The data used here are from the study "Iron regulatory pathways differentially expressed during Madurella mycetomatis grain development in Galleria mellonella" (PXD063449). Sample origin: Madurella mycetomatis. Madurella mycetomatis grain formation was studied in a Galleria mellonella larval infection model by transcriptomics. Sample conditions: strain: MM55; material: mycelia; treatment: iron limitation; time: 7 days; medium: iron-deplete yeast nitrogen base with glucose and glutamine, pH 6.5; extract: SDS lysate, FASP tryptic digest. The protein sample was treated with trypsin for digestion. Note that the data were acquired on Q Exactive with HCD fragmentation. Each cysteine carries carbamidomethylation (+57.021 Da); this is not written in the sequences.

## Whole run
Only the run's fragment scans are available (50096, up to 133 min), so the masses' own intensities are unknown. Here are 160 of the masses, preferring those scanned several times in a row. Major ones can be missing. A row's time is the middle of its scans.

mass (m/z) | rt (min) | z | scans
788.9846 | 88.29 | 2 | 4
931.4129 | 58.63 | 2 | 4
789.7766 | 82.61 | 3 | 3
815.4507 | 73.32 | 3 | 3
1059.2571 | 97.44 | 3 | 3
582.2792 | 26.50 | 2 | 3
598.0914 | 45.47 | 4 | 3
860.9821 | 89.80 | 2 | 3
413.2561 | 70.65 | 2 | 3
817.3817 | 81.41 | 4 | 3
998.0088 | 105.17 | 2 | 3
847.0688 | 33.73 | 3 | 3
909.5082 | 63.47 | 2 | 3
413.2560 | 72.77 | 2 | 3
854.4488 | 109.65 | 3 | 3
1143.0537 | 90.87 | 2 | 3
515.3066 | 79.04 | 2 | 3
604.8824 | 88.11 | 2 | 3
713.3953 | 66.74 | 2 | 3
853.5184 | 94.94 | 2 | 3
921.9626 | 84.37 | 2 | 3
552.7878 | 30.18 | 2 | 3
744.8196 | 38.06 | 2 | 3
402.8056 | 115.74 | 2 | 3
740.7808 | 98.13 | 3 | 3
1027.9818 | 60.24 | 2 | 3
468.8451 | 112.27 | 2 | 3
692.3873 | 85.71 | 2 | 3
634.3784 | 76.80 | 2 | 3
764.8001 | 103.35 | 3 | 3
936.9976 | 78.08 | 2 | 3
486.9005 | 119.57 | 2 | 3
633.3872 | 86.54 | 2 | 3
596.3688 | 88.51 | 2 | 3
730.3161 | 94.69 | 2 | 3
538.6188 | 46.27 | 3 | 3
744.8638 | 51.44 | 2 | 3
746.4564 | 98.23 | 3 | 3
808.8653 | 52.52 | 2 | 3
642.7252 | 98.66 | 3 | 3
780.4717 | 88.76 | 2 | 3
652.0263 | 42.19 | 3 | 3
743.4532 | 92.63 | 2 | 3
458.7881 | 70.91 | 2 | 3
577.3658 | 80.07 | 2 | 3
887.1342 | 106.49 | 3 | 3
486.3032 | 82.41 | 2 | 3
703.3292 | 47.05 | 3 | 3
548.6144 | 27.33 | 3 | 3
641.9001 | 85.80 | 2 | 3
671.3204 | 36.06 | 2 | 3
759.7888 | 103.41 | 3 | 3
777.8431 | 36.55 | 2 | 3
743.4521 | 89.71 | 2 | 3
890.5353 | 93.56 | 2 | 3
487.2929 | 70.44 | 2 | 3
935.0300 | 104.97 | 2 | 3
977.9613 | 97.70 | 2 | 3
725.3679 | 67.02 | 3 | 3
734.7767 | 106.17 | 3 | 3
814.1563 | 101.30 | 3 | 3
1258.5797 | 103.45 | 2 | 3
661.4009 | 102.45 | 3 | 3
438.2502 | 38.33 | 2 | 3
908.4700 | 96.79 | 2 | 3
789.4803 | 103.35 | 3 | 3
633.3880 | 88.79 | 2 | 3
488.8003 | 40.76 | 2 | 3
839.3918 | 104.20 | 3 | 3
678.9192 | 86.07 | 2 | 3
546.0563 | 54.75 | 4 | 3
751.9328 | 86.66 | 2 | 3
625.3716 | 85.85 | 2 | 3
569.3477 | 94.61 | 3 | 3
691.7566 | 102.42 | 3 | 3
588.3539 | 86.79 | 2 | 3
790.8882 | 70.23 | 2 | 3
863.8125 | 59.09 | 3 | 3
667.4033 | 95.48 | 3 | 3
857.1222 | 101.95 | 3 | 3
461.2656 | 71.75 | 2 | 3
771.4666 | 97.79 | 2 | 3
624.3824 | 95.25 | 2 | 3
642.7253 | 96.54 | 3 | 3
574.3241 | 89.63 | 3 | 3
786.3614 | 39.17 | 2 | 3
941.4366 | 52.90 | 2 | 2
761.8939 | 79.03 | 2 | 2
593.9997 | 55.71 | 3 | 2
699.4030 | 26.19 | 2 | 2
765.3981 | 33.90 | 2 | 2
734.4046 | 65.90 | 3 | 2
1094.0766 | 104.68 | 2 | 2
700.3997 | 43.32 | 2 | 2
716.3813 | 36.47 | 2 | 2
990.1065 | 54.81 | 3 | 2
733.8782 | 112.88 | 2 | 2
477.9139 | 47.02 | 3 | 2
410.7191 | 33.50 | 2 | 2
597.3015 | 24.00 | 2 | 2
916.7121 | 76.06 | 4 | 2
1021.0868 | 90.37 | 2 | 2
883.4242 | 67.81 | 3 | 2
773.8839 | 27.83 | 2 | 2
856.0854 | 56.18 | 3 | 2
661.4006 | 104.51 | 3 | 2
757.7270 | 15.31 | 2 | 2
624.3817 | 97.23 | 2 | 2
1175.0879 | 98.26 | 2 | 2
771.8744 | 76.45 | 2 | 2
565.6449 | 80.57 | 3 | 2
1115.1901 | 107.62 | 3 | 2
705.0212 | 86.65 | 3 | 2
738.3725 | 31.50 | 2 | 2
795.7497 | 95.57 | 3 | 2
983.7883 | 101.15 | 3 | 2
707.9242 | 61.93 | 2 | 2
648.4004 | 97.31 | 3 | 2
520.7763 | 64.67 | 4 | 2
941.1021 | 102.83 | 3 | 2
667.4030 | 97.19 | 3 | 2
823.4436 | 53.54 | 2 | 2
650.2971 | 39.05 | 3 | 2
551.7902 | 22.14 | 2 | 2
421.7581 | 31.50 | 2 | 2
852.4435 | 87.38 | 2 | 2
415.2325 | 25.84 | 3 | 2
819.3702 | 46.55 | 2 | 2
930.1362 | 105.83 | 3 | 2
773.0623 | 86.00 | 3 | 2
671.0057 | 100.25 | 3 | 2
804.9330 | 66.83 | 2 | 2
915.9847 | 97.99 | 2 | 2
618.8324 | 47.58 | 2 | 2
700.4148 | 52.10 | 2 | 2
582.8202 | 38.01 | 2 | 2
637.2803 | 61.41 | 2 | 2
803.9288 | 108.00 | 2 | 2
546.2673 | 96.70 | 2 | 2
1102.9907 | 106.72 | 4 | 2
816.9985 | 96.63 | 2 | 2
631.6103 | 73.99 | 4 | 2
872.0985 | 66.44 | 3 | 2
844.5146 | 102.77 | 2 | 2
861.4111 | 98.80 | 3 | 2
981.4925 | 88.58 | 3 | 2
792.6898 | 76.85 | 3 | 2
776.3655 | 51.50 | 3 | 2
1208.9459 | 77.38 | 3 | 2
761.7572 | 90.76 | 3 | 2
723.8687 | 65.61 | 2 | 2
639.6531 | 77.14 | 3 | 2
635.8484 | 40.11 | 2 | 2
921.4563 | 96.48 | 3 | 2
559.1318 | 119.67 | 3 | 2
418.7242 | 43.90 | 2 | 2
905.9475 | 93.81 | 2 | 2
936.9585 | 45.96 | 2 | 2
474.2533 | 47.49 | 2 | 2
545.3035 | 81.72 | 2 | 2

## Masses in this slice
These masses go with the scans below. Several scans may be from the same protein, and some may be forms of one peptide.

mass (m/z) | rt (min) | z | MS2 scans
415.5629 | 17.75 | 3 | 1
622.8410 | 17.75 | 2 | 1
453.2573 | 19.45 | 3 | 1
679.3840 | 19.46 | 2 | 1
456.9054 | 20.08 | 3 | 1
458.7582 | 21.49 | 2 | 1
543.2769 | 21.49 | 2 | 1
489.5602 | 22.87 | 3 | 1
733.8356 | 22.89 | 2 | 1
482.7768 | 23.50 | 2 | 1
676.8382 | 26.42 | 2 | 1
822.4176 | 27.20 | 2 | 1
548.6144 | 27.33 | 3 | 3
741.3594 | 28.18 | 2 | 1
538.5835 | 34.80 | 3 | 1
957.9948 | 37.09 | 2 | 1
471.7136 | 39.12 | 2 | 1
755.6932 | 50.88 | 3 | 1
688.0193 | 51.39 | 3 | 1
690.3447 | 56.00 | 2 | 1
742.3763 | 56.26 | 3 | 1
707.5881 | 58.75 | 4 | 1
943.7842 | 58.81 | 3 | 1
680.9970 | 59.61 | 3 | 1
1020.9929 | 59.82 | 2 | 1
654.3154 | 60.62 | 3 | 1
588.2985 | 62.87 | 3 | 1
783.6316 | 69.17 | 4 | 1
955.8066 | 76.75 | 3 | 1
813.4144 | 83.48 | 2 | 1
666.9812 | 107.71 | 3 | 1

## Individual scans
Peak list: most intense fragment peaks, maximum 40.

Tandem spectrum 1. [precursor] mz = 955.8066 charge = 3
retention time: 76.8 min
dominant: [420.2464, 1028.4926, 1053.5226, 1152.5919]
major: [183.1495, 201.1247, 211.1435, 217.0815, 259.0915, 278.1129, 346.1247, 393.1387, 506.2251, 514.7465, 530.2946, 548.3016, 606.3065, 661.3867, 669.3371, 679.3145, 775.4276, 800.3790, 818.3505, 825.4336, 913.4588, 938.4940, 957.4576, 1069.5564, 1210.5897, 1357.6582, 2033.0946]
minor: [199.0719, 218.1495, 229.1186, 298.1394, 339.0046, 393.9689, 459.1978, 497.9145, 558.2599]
First choice: GVPLFSSHMIDLSEEAVDYNIQTTAK
Probability correct: 90%
Protein: Fructose-bisphosphate aldolase (MMYC01_201349, G0Z837)
Explained peaks: 201.12 y2-NH3, 218.15 y2, 346.12 int(SEE), 393.14 int(DYN), 420.25 y4, 459.20 int(FSSH), 506.23 int(DYNI), 530.29 y5-H2O, 548.30 y5, 661.39 y6, 669.34 int(PLFSSH), 775.43 y7, 825.43 b8, 938.49 y8, 1053.52 y9, 1069.56 b10, 1152.59 y10

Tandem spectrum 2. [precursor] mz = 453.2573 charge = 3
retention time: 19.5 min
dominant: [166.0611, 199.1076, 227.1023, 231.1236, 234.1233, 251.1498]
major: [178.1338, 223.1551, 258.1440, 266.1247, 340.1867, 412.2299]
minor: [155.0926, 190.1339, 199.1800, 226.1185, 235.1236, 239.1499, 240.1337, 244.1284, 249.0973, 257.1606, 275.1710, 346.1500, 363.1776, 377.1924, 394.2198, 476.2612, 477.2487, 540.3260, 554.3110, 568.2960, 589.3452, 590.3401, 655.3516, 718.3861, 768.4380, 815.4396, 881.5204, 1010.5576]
First choice: LHPELLDKHQK
Probability correct: 99%
Protein: Fructose-bisphosphate aldolase (MMYC01_201349, G0Z837)
Explained peaks: 223.16 a2, 251.15 b2, 257.16 y2-H2O, 258.14 y2-NH3, 275.17 y2, 340.19 int(PEL), 394.22 y3-H2O, 412.23 y3, 477.25 b4, 540.33 y4, 554.31 y9 2+, 568.30 int(PELLD), 655.35 y5, 768.44 y6, 881.52 y7, 1010.56 y8

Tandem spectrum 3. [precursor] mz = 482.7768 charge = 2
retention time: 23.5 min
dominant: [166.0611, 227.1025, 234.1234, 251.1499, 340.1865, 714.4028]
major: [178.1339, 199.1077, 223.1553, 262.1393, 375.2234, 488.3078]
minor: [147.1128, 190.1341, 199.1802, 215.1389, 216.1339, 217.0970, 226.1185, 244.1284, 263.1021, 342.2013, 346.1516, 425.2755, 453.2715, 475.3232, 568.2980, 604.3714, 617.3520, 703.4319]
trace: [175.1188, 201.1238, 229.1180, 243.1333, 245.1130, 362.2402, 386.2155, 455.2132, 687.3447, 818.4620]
Against scan 2, this peptide measures about 393.21 Da lighter. Recurring here: scan 2's b2. Moved by the same mass: that scan's y4 to 147.11 (y1 here), y5 to 262.14 (y2 here), y6 to 375.22 (y3 here), y7 to 488.31 (y4 here), y8 to 617.35 (y5 here).
First choice: LHPELLDK
Probability correct: 98%
Protein: Fructose-bisphosphate aldolase (MMYC01_201349, G0Z837)
Explained peaks: 147.11 y1, 223.16 a2, 244.13 y2-H2O, 245.11 y2-NH3, 251.15 b2, 262.14 y2, 340.19 int(PEL), 342.20 int(LLD), 375.22 y3, 453.27 int(PELL), 488.31 y4, 568.30 int(PELLD), 617.35 y5, 714.40 y6

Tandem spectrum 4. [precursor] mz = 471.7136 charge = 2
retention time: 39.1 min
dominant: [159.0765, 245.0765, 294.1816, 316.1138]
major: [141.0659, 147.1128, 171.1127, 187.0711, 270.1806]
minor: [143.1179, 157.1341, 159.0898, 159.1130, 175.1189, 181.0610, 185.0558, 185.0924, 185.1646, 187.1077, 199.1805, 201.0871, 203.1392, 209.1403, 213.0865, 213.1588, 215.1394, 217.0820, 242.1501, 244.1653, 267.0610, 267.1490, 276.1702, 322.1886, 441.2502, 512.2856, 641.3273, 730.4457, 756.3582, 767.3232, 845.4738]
First choice: DADEAFFK
Probability correct: 99%
Protein: Fructose-bisphosphate aldolase (MMYC01_201349, G0Z837)
Explained peaks: 147.11 y1, 159.08 a2, 187.07 b2, 276.17 y2-H2O, 294.18 y2, 316.11 int(ADE), 441.25 y3, 512.29 y4, 641.33 y5, 756.36 y6

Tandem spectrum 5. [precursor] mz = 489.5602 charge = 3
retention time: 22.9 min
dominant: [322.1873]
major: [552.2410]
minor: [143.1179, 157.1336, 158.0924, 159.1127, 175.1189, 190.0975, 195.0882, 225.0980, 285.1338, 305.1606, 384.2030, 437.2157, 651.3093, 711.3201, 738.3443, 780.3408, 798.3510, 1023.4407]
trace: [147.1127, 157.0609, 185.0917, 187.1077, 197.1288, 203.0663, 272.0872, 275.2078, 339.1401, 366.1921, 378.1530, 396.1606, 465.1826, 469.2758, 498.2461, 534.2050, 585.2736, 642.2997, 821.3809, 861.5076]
First choice: VFHGGSGSSVDDFR
Probability correct: 99%
Protein: Fructose-bisphosphate aldolase (MMYC01_201349, G0Z837)
Explained peaks: 158.09 y1-NH3, 159.11 int(SV-CO), 175.12 y1, 187.11 int(SV), 195.09 int(HG), 285.13 int(FH), 305.16 y2-NH3, 322.19 y2, 339.14 int(HGGS), 366.19 b3-H2O, 384.20 b3, 437.22 y3, 498.25 b5, 552.24 y4, 585.27 b6, 642.30 b7, 651.31 y5, 711.32 b8-H2O, 738.34 y6, 798.35 b9-H2O

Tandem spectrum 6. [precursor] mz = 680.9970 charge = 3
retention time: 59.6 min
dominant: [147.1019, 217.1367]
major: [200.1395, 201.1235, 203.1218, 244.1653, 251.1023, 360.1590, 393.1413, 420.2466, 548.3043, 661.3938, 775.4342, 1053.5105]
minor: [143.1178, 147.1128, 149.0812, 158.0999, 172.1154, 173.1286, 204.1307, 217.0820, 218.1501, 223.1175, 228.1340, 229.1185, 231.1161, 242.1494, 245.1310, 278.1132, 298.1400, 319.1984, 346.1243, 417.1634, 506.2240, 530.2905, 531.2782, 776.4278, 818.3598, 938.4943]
Against scan 1, the neutral mass is about 824.43 Da lighter. The peaks in common include that scan's y2, y4, y5, y6, y7 and y8. Moved by the same mass: scan 1's b10 to 245.13 (b2 here).
First choice: MIDLSEEAVDYNIQTTAK
Probability correct: 99%
Protein: Fructose-bisphosphate aldolase (MMYC01_201349, G0Z837)
Explained peaks: 147.11 y1, 200.14 y2-H2O, 201.12 y2-NH3, 217.08 int(SE), 217.14 a2, 218.15 y2, 228.13 int(NI), 229.12 int(ID), 242.15 int(IQ), 245.13 b2, 278.11 int(YN), 319.20 y3, 346.12 int(SEE), 360.16 b3, 393.14 int(DYN), 417.16 int(SEEA), 420.25 y4, 506.22 int(DYNI), 530.29 y5-H2O, 531.28 y5-NH3, 548.30 y5, 661.39 y6, 775.43 y7, 818.36 b7, 938.49 y8

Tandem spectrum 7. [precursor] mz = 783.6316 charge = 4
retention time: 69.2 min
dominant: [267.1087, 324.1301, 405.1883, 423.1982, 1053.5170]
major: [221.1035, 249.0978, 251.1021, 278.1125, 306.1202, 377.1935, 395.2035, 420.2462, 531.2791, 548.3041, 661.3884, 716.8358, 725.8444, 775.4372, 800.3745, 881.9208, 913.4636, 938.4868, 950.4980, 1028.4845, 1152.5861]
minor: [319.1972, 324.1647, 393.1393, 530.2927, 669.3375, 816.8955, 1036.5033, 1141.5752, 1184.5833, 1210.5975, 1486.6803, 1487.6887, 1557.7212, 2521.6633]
Against scan 1, the neutral mass is about 266.10 Da heavier. Recurring here: scan 1's y4, y5, y6, y7, y8, y9 and y10.
First choice: EHGVPLFSSHMIDLSEEAVDYNIQTTAK
Probability correct: 90%
Protein: Fructose-bisphosphate aldolase (MMYC01_201349, G0Z837)
Explained peaks: 249.10 b2-H2O, 267.11 b2, 278.11 int(YN), 306.12 b3-H2O, 319.20 y3, 324.13 b3, 393.14 int(DYN), 395.20 a4, 405.19 b4-H2O, 420.25 y4, 423.20 b4, 530.29 y5-H2O, 531.28 y5-NH3, 548.30 y5, 661.39 y6, 669.34 int(PLFSSH), 716.84 b13-H2O 2+, 725.84 b13 2+, 775.44 y7, 816.90 b15-H2O 2+, 938.49 y8, 1036.50 y9-NH3, 1053.52 y9, 1152.59 y10

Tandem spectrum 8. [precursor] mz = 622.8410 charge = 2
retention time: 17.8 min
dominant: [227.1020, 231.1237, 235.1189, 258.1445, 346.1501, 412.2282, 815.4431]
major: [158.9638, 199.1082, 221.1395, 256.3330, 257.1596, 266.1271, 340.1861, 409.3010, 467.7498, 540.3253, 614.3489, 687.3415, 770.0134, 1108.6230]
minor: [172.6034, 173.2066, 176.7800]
First choice: HPELLDKHQK
Probability correct: 80%
Protein: Fructose-bisphosphate aldolase (MMYC01_201349, G0Z837), if the peptide is right
Explained peaks: 199.11 int(PE-CO), 227.10 int(PE), 235.12 b2, 257.16 y2-H2O, 258.14 y2-NH3, 266.13 int(HQ), 340.19 int(PEL), 346.15 b3-H2O, 412.23 y3, 540.33 y4, 687.34 b6-H2O, 815.44 b7-H2O

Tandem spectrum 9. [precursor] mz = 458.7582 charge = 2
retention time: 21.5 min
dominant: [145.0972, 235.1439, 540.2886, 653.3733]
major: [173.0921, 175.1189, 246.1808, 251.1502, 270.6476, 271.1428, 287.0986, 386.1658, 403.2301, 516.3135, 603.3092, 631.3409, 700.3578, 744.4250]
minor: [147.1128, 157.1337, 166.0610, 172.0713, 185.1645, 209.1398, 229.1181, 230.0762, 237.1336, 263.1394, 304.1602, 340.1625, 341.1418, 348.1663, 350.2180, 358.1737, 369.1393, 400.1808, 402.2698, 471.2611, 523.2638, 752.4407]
First choice: TAIDNGVVK
Probability correct: 99%
Protein: Fructose-bisphosphate aldolase (MMYC01_201349, G0Z837)
Explained peaks: 145.10 a2, 147.11 y1, 173.09 b2, 246.18 y2, 287.10 int(DNG), 386.17 int(DNGV), 400.18 int(IDNG), 402.27 y4, 516.31 y5, 631.34 y6, 744.43 y7

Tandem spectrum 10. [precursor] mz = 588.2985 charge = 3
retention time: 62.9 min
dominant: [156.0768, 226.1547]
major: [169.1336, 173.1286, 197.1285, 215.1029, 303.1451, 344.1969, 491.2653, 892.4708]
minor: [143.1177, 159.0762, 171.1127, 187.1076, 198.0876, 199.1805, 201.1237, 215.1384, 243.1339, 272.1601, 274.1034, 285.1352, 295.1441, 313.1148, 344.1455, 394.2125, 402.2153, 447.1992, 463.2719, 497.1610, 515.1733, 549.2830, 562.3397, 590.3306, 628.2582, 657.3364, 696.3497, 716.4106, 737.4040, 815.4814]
First choice: LGTGDSDPKPVFFVFH
Probability correct: 99%
Protein: Fructose-bisphosphate aldolase (MMYC01_201349, G0Z837)
Explained peaks: 143.12 a2, 156.08 y1, 171.11 b2, 272.16 b3, 274.10 int(TGD), 285.14 y2-H2O, 303.15 y2, 344.20 int(PVF), 394.21 int(VFF), 402.22 y3, 491.27 int(PVFF), 549.28 y4, 590.33 int(PVFFV), 628.26 b7-H2O, 696.35 y5, 716.41 int(PKPVFF), 737.40 int(PVFFVF), 892.47 y7

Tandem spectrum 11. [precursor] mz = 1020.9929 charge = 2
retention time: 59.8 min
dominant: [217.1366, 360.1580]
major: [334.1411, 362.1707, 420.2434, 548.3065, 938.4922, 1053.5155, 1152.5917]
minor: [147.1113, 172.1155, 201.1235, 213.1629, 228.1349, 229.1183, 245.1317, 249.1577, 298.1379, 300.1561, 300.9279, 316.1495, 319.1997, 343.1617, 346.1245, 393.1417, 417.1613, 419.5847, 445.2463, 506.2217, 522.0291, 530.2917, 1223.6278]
Same neutral mass as scan 6, in a different charge state and at about the same time. Recurring here: scan 6's b2, b3, y1, y3, y4, y5 and y8.
First choice: MIDLSEEAVDYNIQTTAK
Probability correct: 99%
Protein: Fructose-bisphosphate aldolase (MMYC01_201349, G0Z837)
Explained peaks: 147.11 y1, 201.12 y2-NH3, 217.14 a2, 228.13 int(NI), 229.12 int(ID), 245.13 b2, 298.14 int(DLS-H2O), 300.16 int(EAV), 316.15 int(DLS), 319.20 y3, 346.12 int(SEE), 360.16 b3, 393.14 int(DYN), 417.16 int(SEEA), 420.24 y4, 506.22 int(DYNI), 530.29 y5-H2O, 548.31 y5, 938.49 y8, 1053.52 y9, 1152.59 y10, 1223.63 y11

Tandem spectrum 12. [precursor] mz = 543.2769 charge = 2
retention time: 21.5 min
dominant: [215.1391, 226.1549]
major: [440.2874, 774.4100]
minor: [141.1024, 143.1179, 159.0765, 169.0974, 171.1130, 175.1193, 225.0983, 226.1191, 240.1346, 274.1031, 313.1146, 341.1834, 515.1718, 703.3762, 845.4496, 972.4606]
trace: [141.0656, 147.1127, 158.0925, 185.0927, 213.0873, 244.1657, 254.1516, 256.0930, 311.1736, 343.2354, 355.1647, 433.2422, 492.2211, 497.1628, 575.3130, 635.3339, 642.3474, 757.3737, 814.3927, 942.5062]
First choice: LGTGDSDPKPV
Probability correct: 99%
Protein: Fructose-bisphosphate aldolase (MMYC01_201349, G0Z837)
Explained peaks: 143.12 a2, 171.11 b2, 215.14 y2, 244.17 a3, 254.15 b3-H2O, 256.09 int(TGD-H2O), 274.10 int(TGD), 311.17 b4-H2O, 341.18 int(DPK), 343.24 y3, 440.29 y4, 642.35 y6, 757.37 y7, 814.39 y8, 972.46 y10

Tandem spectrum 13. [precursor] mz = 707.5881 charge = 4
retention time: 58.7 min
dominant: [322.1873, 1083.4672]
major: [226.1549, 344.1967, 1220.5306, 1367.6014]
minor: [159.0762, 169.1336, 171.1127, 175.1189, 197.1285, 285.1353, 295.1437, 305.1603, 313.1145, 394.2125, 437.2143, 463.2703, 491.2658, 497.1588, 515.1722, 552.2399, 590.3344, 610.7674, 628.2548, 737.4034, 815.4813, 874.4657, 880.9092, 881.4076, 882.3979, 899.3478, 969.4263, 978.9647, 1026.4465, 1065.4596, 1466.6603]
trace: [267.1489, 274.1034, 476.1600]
Relative to scan 10, this peptide measures about 1064.45 Da heavier. The peaks in common include that scan's b2. Moved by the same mass: that scan's y1 to 1220.53 (y12 here), y2 to 1367.60 (y13 here), y3 to 1466.66 (y14 here).
First choice: LGTGDSDPKPVFFVFHGGSGSSVDDFR
Probability correct: 99%
Protein: Fructose-bisphosphate aldolase (MMYC01_201349, G0Z837)
Explained peaks: 159.08 int(GT), 169.13 int(PV-CO), 171.11 b2, 175.12 y1, 197.13 int(PV), 226.15 int(PK), 267.15 int(FF-CO), 274.10 int(TGD), 285.14 int(FH), 295.14 int(FF), 305.16 y2-NH3, 322.19 y2, 344.20 int(PVF), 394.21 int(VFF), 437.21 y3, 491.27 int(PVFF), 552.24 y4, 590.33 int(PVFFV), 610.77 y12 2+, 628.25 b7-H2O, 737.40 int(PVFFVF), 880.91 y16 2+, 881.41 y16 2+ 13C, 882.40 y8, 969.43 y9, 978.96 y18 2+, 1026.45 y10, 1065.46 y11-H2O, 1083.47 y11, 1220.53 y12, 1367.60 y13, 1466.66 y14

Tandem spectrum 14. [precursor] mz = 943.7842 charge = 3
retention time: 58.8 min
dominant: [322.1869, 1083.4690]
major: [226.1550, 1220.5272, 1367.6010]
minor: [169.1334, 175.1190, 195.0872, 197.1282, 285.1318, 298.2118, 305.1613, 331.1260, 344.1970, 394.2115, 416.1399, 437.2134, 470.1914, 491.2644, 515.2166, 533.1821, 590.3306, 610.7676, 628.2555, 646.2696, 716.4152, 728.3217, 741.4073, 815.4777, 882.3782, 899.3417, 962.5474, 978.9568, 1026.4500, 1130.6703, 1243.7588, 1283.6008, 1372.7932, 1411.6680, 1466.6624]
First choice: LGTGDSDPKPVFFVFHGGSGSSVDDFR as its M+2 isotope
Probability correct: 90%
Protein: Fructose-bisphosphate aldolase (MMYC01_201349, G0Z837)
Explained peaks: 169.13 int(PV-CO), 175.12 y1, 195.09 int(HG), 197.13 int(PV), 226.16 int(PK), 285.13 int(FH), 305.16 y2-NH3, 322.19 y2, 331.13 int(GTGD), 344.20 int(PVF), 394.21 int(VFF), 437.21 y3, 491.26 int(PVFF), 590.33 int(PVFFV), 610.77 y12 2+, 628.26 b7-H2O, 646.27 b7, 716.42 int(PKPVFF), 978.96 y18 2+, 1026.45 y10, 1083.47 y11, 1220.53 y12, 1367.60 y13, 1466.66 y14

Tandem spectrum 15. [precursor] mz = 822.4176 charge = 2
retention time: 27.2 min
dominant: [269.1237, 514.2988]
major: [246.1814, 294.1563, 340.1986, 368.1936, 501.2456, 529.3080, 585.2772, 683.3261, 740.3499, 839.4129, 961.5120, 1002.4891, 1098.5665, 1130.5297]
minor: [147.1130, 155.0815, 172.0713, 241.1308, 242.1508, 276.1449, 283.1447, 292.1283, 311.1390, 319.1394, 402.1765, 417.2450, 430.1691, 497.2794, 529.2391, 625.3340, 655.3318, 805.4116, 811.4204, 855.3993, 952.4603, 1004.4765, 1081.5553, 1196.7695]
First choice: AGFGNVHGVYQPGNVK
Probability correct: 99%
Protein: Fructose-bisphosphate aldolase (MMYC01_201349, G0Z837)
Explained peaks: 147.11 y1, 155.08 int(PG), 172.07 int(GN), 246.18 y2, 269.12 int(PGN), 292.13 int(YQ), 294.16 int(VHG), 319.14 int(FGN), 368.19 int(PGNV), 417.25 y4, 430.17 b5-NH3, 497.28 y5-NH3, 514.30 y5, 529.24 b6-NH3, 625.33 y6-NH3, 655.33 a7, 683.33 b7, 740.35 b8, 805.41 y7, 811.42 a9, 839.41 b9, 961.51 y9, 1002.49 b10, 1081.56 y10-NH3, 1098.57 y10, 1130.53 b11

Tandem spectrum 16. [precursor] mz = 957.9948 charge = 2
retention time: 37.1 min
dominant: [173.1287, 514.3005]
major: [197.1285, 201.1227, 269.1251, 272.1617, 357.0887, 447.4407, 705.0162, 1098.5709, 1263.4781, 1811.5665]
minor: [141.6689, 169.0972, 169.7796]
First choice: SIAAGFGNVHGVYQPGNVK
Probability correct: 60%
Protein: Fructose-bisphosphate aldolase (MMYC01_201349, G0Z837), if the peptide is right
Explained peaks: 173.13 a2, 201.12 b2, 269.13 int(PGN), 272.16 b3, 514.30 y5, 1098.57 y10

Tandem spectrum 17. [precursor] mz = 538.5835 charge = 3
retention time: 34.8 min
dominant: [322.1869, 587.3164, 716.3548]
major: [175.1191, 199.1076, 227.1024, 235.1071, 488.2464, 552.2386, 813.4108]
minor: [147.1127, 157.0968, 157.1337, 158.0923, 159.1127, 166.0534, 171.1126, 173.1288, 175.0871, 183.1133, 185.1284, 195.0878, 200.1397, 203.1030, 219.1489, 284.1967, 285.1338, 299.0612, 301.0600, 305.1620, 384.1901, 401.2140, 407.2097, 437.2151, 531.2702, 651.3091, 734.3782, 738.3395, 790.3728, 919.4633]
Compared with scan 5, this peptide measures about 147.07 Da heavier. Shared peaks include that scan's y1, y2, y3, y4, y5 and y6. Shifted by that mass: that scan's b3 to 531.27 (b4 here).
First choice: FVFHGGSGSSVDDFR
Probability correct: 99%
Protein: Fructose-bisphosphate aldolase (MMYC01_201349, G0Z837)
Explained peaks: 158.09 y1-NH3, 175.12 y1, 219.15 a2, 305.16 y2-NH3, 322.19 y2, 437.22 y3, 531.27 b4, 552.24 y4, 651.31 y5, 738.34 y6

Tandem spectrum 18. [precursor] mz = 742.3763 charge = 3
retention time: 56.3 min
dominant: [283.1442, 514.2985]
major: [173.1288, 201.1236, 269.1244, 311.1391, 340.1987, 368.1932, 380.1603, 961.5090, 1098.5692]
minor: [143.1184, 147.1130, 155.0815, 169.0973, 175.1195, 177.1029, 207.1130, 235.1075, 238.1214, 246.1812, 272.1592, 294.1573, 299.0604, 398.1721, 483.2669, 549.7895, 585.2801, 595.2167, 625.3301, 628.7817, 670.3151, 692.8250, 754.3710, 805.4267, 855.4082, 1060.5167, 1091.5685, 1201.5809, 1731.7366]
Against scan 15, the neutral mass is about 581.29 Da heavier. Shared peaks include that scan's y1, y2, y5, y7, y9 and y10.
First choice: YFSIAAGFGNVHGVYQPGNVK
Probability correct: 90%
Protein: Fructose-bisphosphate aldolase (MMYC01_201349, G0Z837)
Explained peaks: 147.11 y1, 155.08 int(PG), 173.13 int(SI-CO), 201.12 int(SI), 207.11 int(FS-CO), 235.11 int(FS), 246.18 y2, 269.12 int(PGN), 272.16 int(SIA), 283.14 a2, 294.16 int(VHG), 311.14 b2, 368.19 int(PGNV), 380.16 b3-H2O, 398.17 b3, 514.30 y5, 549.79 y10 2+, 625.33 y6-NH3, 805.43 y7, 961.51 y9, 1098.57 y10

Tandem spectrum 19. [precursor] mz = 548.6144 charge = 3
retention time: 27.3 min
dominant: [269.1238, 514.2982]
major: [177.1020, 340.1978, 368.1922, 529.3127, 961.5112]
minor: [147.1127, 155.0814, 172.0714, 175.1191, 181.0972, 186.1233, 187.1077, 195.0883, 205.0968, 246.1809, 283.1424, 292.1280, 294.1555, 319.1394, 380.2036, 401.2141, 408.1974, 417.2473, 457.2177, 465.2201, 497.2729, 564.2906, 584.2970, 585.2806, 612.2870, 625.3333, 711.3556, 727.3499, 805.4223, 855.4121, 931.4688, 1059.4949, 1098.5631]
The same neutral mass as scan 15, in a different charge state and at about the same time. The peaks in common include scan 15's y1, y2, y4, y5, y7, y9 and y10.
First choice: AGFGNVHGVYQPGNVK
Probability correct: 90%
Protein: Fructose-bisphosphate aldolase (MMYC01_201349, G0Z837)
Explained peaks: 147.11 y1, 246.18 y2, 269.12 int(PGN), 283.14 int(QPG), 294.16 int(VHG), 319.14 int(FGN), 368.19 int(PGNV), 408.20 int(GNVH), 417.25 y4, 457.22 int(HGVY), 497.27 y5-NH3, 514.30 y5, 625.33 y6-NH3, 805.42 y7, 961.51 y9, 1098.56 y10

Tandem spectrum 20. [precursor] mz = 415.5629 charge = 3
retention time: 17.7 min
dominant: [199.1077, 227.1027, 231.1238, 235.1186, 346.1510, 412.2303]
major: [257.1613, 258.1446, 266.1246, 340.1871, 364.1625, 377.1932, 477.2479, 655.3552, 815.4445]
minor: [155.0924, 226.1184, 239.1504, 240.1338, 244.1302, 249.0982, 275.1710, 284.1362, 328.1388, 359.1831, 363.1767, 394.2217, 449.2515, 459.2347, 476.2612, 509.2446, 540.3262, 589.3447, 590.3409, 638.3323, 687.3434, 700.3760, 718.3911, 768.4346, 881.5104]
Compared with scan 2, the neutral mass is about 113.08 Da lighter. Shared peaks include scan 2's y2, y3, y4, y5, y6 and y7. Moved by the same mass: scan 2's b4 to 364.16 (b3 here).
First choice: HPELLDKHQK
Probability correct: 99%
Protein: Fructose-bisphosphate aldolase (MMYC01_201349, G0Z837)
Explained peaks: 199.11 int(PE-CO), 227.10 int(PE), 235.12 b2, 244.13 int(DK), 257.16 y2-H2O, 258.14 y2-NH3, 266.12 int(HQ), 275.17 y2, 340.19 int(PEL), 346.15 b3-H2O, 364.16 b3, 394.22 y3-H2O, 412.23 y3, 449.25 a4, 459.23 b4-H2O, 477.25 b4, 509.24 int(DKHQ), 540.33 y4, 638.33 y5-NH3, 655.36 y5, 687.34 b6-H2O, 768.43 y6, 815.44 b7-H2O, 881.51 y7

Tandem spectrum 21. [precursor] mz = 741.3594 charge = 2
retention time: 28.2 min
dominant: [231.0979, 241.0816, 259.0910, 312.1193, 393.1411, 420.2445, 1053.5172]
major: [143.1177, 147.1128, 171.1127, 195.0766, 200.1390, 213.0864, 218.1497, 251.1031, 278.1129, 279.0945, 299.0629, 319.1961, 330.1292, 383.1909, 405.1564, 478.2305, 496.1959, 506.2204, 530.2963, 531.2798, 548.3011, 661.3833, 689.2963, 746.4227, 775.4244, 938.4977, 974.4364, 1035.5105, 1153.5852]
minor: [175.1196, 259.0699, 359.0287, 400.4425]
Compared with scan 6, this peptide measures about 559.26 Da lighter. The peaks in common include scan 6's y1, y2, y3, y4, y5, y6, y7 and y8. Moved by the same mass: that scan's b7 to 259.09 (b2 here).
First choice: EEAVDYNIQTTAK
Probability correct: 99%
Protein: Fructose-bisphosphate aldolase (MMYC01_201349, G0Z837)
Explained peaks: 143.12 int(AV-CO), 147.11 y1, 171.11 int(AV), 200.14 y2-H2O, 218.15 y2, 231.10 a2, 241.08 b2-H2O, 251.10 int(DY-CO), 259.09 b2, 278.11 int(YN), 279.09 int(DY), 312.12 b3-H2O, 319.20 y3, 330.13 b3, 393.14 int(DYN), 420.24 y4, 506.22 int(DYNI), 530.30 y5-H2O, 531.28 y5-NH3, 548.30 y5, 661.38 y6, 775.42 y7, 938.50 y8, 1035.51 y9-H2O, 1053.52 y9

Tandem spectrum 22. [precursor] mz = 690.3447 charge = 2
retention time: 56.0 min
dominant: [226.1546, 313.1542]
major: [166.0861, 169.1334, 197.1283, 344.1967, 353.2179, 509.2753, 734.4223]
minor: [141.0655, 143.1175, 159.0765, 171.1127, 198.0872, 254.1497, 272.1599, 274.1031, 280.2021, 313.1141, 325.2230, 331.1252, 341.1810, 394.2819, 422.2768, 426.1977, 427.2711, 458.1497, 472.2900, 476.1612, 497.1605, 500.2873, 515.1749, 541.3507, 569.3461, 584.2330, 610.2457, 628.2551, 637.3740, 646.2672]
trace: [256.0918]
Relative to scan 12, the neutral mass is about 294.14 Da heavier. The peaks in common include that scan's b2. Shifted by that mass: that scan's y2 to 509.28 (y4 here), y3 to 637.37 (y5 here), y4 to 734.42 (y6 here).
First choice: LGTGDSDPKPVFF
Probability correct: 99%
Protein: Fructose-bisphosphate aldolase (MMYC01_201349, G0Z837)
Explained peaks: 143.12 a2, 166.09 y1, 171.11 b2, 254.15 b3-H2O, 256.09 int(TGD-H2O), 272.16 b3, 274.10 int(TGD), 313.15 y2, 325.22 int(KPV), 331.13 int(GTGD), 341.18 int(DPK), 344.20 int(PVF), 422.28 int(PKPV), 426.20 b5-H2O, 472.29 int(KPVF), 509.28 y4, 569.35 int(PKPVF), 628.26 b7-H2O, 637.37 y5, 646.27 b7, 734.42 y6

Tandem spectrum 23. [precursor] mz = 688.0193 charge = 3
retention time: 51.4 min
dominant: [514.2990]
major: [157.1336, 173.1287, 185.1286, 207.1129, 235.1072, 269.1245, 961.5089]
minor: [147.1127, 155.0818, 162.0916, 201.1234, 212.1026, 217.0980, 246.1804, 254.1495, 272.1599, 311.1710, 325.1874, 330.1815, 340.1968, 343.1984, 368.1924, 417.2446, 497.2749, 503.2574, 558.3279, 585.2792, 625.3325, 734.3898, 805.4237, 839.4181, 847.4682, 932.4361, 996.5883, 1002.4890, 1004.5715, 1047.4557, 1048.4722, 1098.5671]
Against scan 18, the neutral mass is about 163.07 Da lighter. Shared peaks include that scan's y1, y2, y5, y7, y9 and y10. Shifted by that mass: that scan's b3 to 235.11 (b2 here).
First choice: FSIAAGFGNVHGVYQPGNVK
Probability correct: 90%
Protein: Fructose-bisphosphate aldolase (MMYC01_201349, G0Z837)
Explained peaks: 147.11 y1, 155.08 int(PG), 157.13 int(IA-CO), 173.13 int(SI-CO), 185.13 int(IA), 201.12 int(SI), 207.11 a2, 217.10 b2-H2O, 235.11 b2, 246.18 y2, 254.15 int(SIA-H2O), 269.12 int(PGN), 272.16 int(SIA), 330.18 b3-H2O, 343.20 y3-NH3, 368.19 int(PGNV), 417.24 y4, 497.27 y5-NH3, 514.30 y5, 625.33 y6-NH3, 805.42 y7, 961.51 y9, 1098.57 y10

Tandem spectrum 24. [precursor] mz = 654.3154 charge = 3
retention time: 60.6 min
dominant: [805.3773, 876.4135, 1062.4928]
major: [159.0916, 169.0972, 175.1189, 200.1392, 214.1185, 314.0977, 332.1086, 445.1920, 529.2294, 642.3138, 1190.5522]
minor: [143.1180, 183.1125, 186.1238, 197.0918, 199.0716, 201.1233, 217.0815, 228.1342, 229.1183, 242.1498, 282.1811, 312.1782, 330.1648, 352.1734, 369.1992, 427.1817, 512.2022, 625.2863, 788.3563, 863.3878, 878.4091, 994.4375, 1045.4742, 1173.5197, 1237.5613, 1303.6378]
First choice: VNLDTDLQWAYLCGHR
Probability correct: 99%
Protein: Fructose-bisphosphate aldolase (MMYC01_201349, G0Z837)
Explained peaks: 159.09 immonium W, 175.12 y1, 186.12 a2, 197.09 b2-NH3, 199.07 int(DT-H2O), 200.14 int(NL-CO), 201.12 int(LD-CO), 214.12 b2, 217.08 int(DT), 228.13 int(NL), 229.12 int(LD), 242.15 int(LQ), 312.18 y2, 314.10 int(DTD-H2O), 330.16 int(LDT), 332.11 int(DTD), 352.17 y3-NH3, 369.20 y3, 445.19 int(LDTD), 512.20 y4-NH3, 529.23 y4, 625.29 y5-NH3, 642.31 y5, 788.36 y6-NH3, 805.38 y6, 876.41 y7, 1045.47 y8-NH3, 1062.49 y8, 1173.52 y9-NH3, 1190.55 y9, 1303.64 y10

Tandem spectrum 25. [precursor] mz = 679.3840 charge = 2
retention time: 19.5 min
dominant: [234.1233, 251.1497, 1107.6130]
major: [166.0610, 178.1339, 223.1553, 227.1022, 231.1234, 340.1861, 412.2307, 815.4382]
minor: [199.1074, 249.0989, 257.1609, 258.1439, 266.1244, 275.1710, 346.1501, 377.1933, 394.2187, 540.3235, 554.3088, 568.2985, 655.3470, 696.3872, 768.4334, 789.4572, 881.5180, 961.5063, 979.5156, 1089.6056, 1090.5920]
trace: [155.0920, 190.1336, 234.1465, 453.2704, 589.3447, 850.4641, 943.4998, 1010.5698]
Same neutral mass as scan 2, in a different charge state and at about the same time. Recurring here: that scan's y2, y3, y4, y5, y6, y7, y8 and y9 2+.
First choice: LHPELLDKHQK
Probability correct: 99%
Protein: Fructose-bisphosphate aldolase (MMYC01_201349, G0Z837)
Explained peaks: 199.11 int(PE-CO), 223.16 a2, 227.10 int(PE), 251.15 b2, 257.16 y2-H2O, 258.14 y2-NH3, 266.12 int(HQ), 275.17 y2, 340.19 int(PEL), 394.22 y3-H2O, 412.23 y3, 453.27 int(PELL), 540.32 y4, 554.31 y9 2+, 568.30 int(PELLD), 655.35 y5, 696.39 int(PELLDK), 768.43 y6, 881.52 y7, 1010.57 y8, 1089.61 y9-H2O, 1090.59 y9-NH3, 1107.61 y9

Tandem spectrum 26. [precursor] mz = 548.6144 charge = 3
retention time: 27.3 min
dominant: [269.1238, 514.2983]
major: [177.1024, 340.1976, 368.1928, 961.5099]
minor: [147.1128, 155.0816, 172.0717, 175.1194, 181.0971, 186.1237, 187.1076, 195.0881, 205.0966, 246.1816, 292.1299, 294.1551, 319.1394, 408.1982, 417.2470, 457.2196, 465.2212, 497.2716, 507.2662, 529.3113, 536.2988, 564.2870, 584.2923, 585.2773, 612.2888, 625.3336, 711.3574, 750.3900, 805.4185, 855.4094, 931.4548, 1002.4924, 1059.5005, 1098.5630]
Same precursor as scan 19 and at about the same time. Recurring here: scan 19's y1, y2, y4, y5, y7, y9 and y10.
First choice: AGFGNVHGVYQPGNVK
Probability correct: 99%
Protein: Fructose-bisphosphate aldolase (MMYC01_201349, G0Z837)
Explained peaks: 147.11 y1, 246.18 y2, 269.12 int(PGN), 294.16 int(VHG), 319.14 int(FGN), 368.19 int(PGNV), 408.20 int(GNVH), 417.25 y4, 457.22 int(HGVY), 497.27 y5-NH3, 514.30 y5, 625.33 y6-NH3, 805.42 y7, 961.51 y9, 1098.56 y10

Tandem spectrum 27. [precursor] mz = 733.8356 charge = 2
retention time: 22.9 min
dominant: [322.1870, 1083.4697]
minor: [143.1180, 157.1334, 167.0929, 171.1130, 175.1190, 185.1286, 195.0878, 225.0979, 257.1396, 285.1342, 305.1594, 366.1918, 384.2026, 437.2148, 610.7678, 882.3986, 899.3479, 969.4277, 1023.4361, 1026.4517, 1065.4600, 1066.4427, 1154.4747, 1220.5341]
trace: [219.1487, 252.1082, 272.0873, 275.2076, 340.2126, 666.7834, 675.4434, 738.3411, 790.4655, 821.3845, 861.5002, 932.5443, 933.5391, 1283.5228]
The same neutral mass as scan 5, at another charge and at about the same time. Shared peaks include scan 5's b3, y1, y2, y3 and y6.
First choice: VFHGGSGSSVDDFR
Probability correct: 99%
Protein: Fructose-bisphosphate aldolase (MMYC01_201349, G0Z837)
Explained peaks: 167.09 int(HG-CO), 175.12 y1, 195.09 int(HG), 219.15 a2, 252.11 int(HGG), 257.14 int(FH-CO), 285.13 int(FH), 305.16 y2-NH3, 322.19 y2, 366.19 b3-H2O, 384.20 b3, 437.21 y3, 610.77 y12 2+, 738.34 y6, 882.40 y8, 969.43 y9, 1026.45 y10, 1065.46 y11-H2O, 1066.44 y11-NH3, 1083.47 y11, 1220.53 y12

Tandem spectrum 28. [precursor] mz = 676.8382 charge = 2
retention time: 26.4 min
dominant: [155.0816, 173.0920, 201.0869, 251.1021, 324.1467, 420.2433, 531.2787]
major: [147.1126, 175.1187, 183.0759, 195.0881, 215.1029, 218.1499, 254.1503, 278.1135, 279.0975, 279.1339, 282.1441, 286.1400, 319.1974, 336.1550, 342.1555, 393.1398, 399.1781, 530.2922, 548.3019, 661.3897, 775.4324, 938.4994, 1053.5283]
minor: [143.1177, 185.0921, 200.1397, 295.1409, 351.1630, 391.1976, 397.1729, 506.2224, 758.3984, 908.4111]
Against scan 21, the neutral mass is about 129.04 Da lighter. The peaks in common include that scan's y2, y3, y4, y5, y6, y7, y8 and y9. Moved by the same mass: that scan's b3 to 201.09 (b2 here).
First choice: EAVDYNIQTTAK
Probability correct: 99%
Protein: Fructose-bisphosphate aldolase (MMYC01_201349, G0Z837)
Explained peaks: 147.11 y1, 173.09 a2, 183.08 b2-H2O, 200.14 y2-H2O, 201.09 b2, 215.10 int(VD), 218.15 y2, 251.10 int(DY-CO), 278.11 int(YN), 279.10 int(DY), 282.14 b3-H2O, 286.14 int(AVD), 319.20 y3, 391.20 int(YNI), 393.14 int(DYN), 397.17 b4-H2O, 420.24 y4, 506.22 int(DYNI), 530.29 y5-H2O, 531.28 y5-NH3, 548.30 y5, 661.39 y6, 758.40 y7-NH3, 775.43 y7, 938.50 y8, 1053.53 y9

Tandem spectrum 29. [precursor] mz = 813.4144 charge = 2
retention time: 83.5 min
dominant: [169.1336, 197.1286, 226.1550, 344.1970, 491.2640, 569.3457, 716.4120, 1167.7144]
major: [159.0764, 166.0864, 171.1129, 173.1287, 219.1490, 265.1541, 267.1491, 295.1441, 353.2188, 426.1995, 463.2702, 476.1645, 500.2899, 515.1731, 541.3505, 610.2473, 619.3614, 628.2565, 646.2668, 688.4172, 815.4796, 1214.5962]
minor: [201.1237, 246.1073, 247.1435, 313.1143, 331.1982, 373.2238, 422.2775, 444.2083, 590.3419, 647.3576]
Compared with scan 10, the neutral mass is about 137.06 Da lighter. Shared peaks include scan 10's b2. Moved by the same mass: that scan's y2 to 166.09 (y1 here), y3 to 265.15 (y2 here).
First choice: LGTGDSDPKPVFFVF
Probability correct: 90%
Protein: Fructose-bisphosphate aldolase (MMYC01_201349, G0Z837)
Explained peaks: 166.09 y1, 171.11 b2, 247.14 y2-H2O, 265.15 y2, 426.20 b5-H2O, 444.21 b5, 628.26 b7-H2O, 646.27 b7, 1214.60 b12

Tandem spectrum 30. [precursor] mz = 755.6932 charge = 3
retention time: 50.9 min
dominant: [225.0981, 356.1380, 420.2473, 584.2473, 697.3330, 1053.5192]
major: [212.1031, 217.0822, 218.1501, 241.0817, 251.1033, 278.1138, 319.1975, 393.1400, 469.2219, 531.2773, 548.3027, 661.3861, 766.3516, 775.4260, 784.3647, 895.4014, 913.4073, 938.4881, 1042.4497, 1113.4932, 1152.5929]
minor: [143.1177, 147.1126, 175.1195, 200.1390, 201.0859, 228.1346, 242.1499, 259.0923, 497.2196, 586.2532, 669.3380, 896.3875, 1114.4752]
Against scan 11, this peptide measures about 224.09 Da heavier. Shared peaks include that scan's y1, y3, y4, y5, y8, y9 and y10. Moved by the same mass: scan 11's b2 to 469.22 (b4 here), b3 to 584.25 (b5 here).
First choice: SHMIDLSEEAVDYNIQTTAK
Probability correct: 99%
Protein: Fructose-bisphosphate aldolase (MMYC01_201349, G0Z837)
Explained peaks: 147.11 y1, 200.14 y2-H2O, 201.09 int(EA), 217.08 int(SE), 218.15 y2, 225.10 b2, 228.13 int(NI), 241.08 int(EE-H2O), 242.15 int(IQ), 259.09 int(EE), 278.11 int(YN), 319.20 y3, 356.14 b3, 393.14 int(DYN), 420.25 y4, 469.22 b4, 497.22 int(HMID), 531.28 y5-NH3, 548.30 y5, 584.25 b5, 661.39 y6, 669.34 a6, 697.33 b6, 766.35 b7-H2O, 775.43 y7, 784.36 b7, 895.40 b8-H2O, 913.41 b8, 938.49 y8, 1042.45 b9, 1053.52 y9, 1113.49 b10, 1152.59 y10

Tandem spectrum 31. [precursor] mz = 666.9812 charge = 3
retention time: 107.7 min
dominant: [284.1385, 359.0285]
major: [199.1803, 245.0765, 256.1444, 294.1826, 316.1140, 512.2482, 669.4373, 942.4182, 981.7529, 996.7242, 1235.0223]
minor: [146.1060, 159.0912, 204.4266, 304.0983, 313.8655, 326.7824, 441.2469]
First choice: LLPWLDGMMDADEAFFK
Probability correct: 60%
Protein: Fructose-bisphosphate aldolase (MMYC01_201349, G0Z837), if the peptide is right
Explained peaks: 159.09 immonium W, 199.18 a2, 294.18 y2, 304.10 int(DGM), 316.11 int(ADE), 441.25 y3, 512.25 int(PWLD), 942.42 y8

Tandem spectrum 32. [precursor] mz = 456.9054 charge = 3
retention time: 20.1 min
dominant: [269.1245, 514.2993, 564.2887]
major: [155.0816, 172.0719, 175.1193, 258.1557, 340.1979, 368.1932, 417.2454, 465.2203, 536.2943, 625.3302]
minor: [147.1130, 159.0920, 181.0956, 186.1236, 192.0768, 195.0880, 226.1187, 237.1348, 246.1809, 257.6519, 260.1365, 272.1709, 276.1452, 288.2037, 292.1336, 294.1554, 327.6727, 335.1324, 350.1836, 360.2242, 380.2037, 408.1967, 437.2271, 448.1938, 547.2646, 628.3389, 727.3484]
Against scan 15, the neutral mass is about 275.13 Da lighter. Recurring here: scan 15's y1, y2, y4 and y5. Shifted by that mass: that scan's b7 to 408.20 (b4 here), b8 to 465.22 (b5 here), b9 to 564.29 (b6 here), b10 to 727.35 (b7 here).
First choice: GNVHGVYQPGNVK
Probability correct: 99%
Protein: Fructose-bisphosphate aldolase (MMYC01_201349, G0Z837)
Explained peaks: 147.11 y1, 155.08 int(PG), 172.07 b2, 195.09 int(HG), 226.12 int(QP), 237.13 int(VH), 246.18 y2, 257.65 y5 2+, 269.12 int(PGN), 294.16 int(VHG), 360.22 y3, 368.19 int(PGNV), 380.20 a4, 408.20 b4, 417.25 y4, 437.23 a5, 448.19 b5-NH3, 465.22 b5, 514.30 y5, 536.29 a6, 547.26 b6-NH3, 564.29 b6, 625.33 y6-NH3, 727.35 b7

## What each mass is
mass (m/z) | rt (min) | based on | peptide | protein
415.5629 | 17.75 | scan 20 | HPELLDKHQK | Fructose-bisphosphate aldolase (G0Z837)
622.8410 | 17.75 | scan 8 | HPELLDKHQK (uncertain) | Fructose-bisphosphate aldolase (G0Z837), if the peptide is right
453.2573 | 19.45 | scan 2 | LHPELLDKHQK | Fructose-bisphosphate aldolase (G0Z837)
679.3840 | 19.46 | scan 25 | LHPELLDKHQK | Fructose-bisphosphate aldolase (G0Z837)
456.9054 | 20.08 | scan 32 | GNVHGVYQPGNVK | Fructose-bisphosphate aldolase (G0Z837)
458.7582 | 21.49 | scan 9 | TAIDNGVVK | Fructose-bisphosphate aldolase (G0Z837)
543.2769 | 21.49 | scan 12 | LGTGDSDPKPV | Fructose-bisphosphate aldolase (G0Z837)
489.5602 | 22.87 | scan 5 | VFHGGSGSSVDDFR | Fructose-bisphosphate aldolase (G0Z837)
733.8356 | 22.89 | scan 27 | VFHGGSGSSVDDFR | Fructose-bisphosphate aldolase (G0Z837)
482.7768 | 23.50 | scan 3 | LHPELLDK | Fructose-bisphosphate aldolase (G0Z837)
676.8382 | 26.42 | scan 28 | EAVDYNIQTTAK | Fructose-bisphosphate aldolase (G0Z837)
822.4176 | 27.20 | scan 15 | AGFGNVHGVYQPGNVK | Fructose-bisphosphate aldolase (G0Z837)
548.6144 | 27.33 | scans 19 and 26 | AGFGNVHGVYQPGNVK | Fructose-bisphosphate aldolase (G0Z837)
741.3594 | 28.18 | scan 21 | EEAVDYNIQTTAK | Fructose-bisphosphate aldolase (G0Z837)
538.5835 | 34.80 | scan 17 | FVFHGGSGSSVDDFR | Fructose-bisphosphate aldolase (G0Z837)
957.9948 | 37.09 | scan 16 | SIAAGFGNVHGVYQPGNVK (uncertain) | Fructose-bisphosphate aldolase (G0Z837), if the peptide is right
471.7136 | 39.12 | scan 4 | DADEAFFK | Fructose-bisphosphate aldolase (G0Z837)
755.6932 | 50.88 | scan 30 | SHMIDLSEEAVDYNIQTTAK | Fructose-bisphosphate aldolase (G0Z837)
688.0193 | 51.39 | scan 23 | FSIAAGFGNVHGVYQPGNVK | Fructose-bisphosphate aldolase (G0Z837)
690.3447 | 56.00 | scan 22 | LGTGDSDPKPVFF | Fructose-bisphosphate aldolase (G0Z837)
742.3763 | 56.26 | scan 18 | YFSIAAGFGNVHGVYQPGNVK | Fructose-bisphosphate aldolase (G0Z837)
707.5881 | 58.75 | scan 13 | LGTGDSDPKPVFFVFHGGSGSSVDDFR | Fructose-bisphosphate aldolase (G0Z837)
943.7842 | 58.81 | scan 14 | LGTGDSDPKPVFFVFHGGSGSSVDDFR as its M+2 isotope | Fructose-bisphosphate aldolase (G0Z837)
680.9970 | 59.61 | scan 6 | MIDLSEEAVDYNIQTTAK | Fructose-bisphosphate aldolase (G0Z837)
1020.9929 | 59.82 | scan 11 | MIDLSEEAVDYNIQTTAK | Fructose-bisphosphate aldolase (G0Z837)
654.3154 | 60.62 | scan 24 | VNLDTDLQWAYLCGHR | Fructose-bisphosphate aldolase (G0Z837)
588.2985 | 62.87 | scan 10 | LGTGDSDPKPVFFVFH | Fructose-bisphosphate aldolase (G0Z837)
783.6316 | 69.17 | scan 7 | EHGVPLFSSHMIDLSEEAVDYNIQTTAK | Fructose-bisphosphate aldolase (G0Z837)
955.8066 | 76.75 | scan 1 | GVPLFSSHMIDLSEEAVDYNIQTTAK | Fructose-bisphosphate aldolase (G0Z837)
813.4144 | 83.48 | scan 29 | LGTGDSDPKPVFFVF | Fructose-bisphosphate aldolase (G0Z837)
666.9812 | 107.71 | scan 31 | LLPWLDGMMDADEAFFK (uncertain) | Fructose-bisphosphate aldolase (G0Z837), if the peptide is right

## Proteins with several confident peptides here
- Scans 1, 2, 3, 4, 5, 6, 7, 9, 10, 11, 12, 13, 14, 15, 17, 18, 19, 20, 21, 22, 23, 24, 25, 26, 27, 28, 29, 30 and 32: 23 peptides of Fructose-bisphosphate aldolase (MMYC01_201349, G0Z837). These scans cover residues 126-161, 217-248 and 254-305 of its 363 residues. Scans 8, 16 and 31 may belong here too.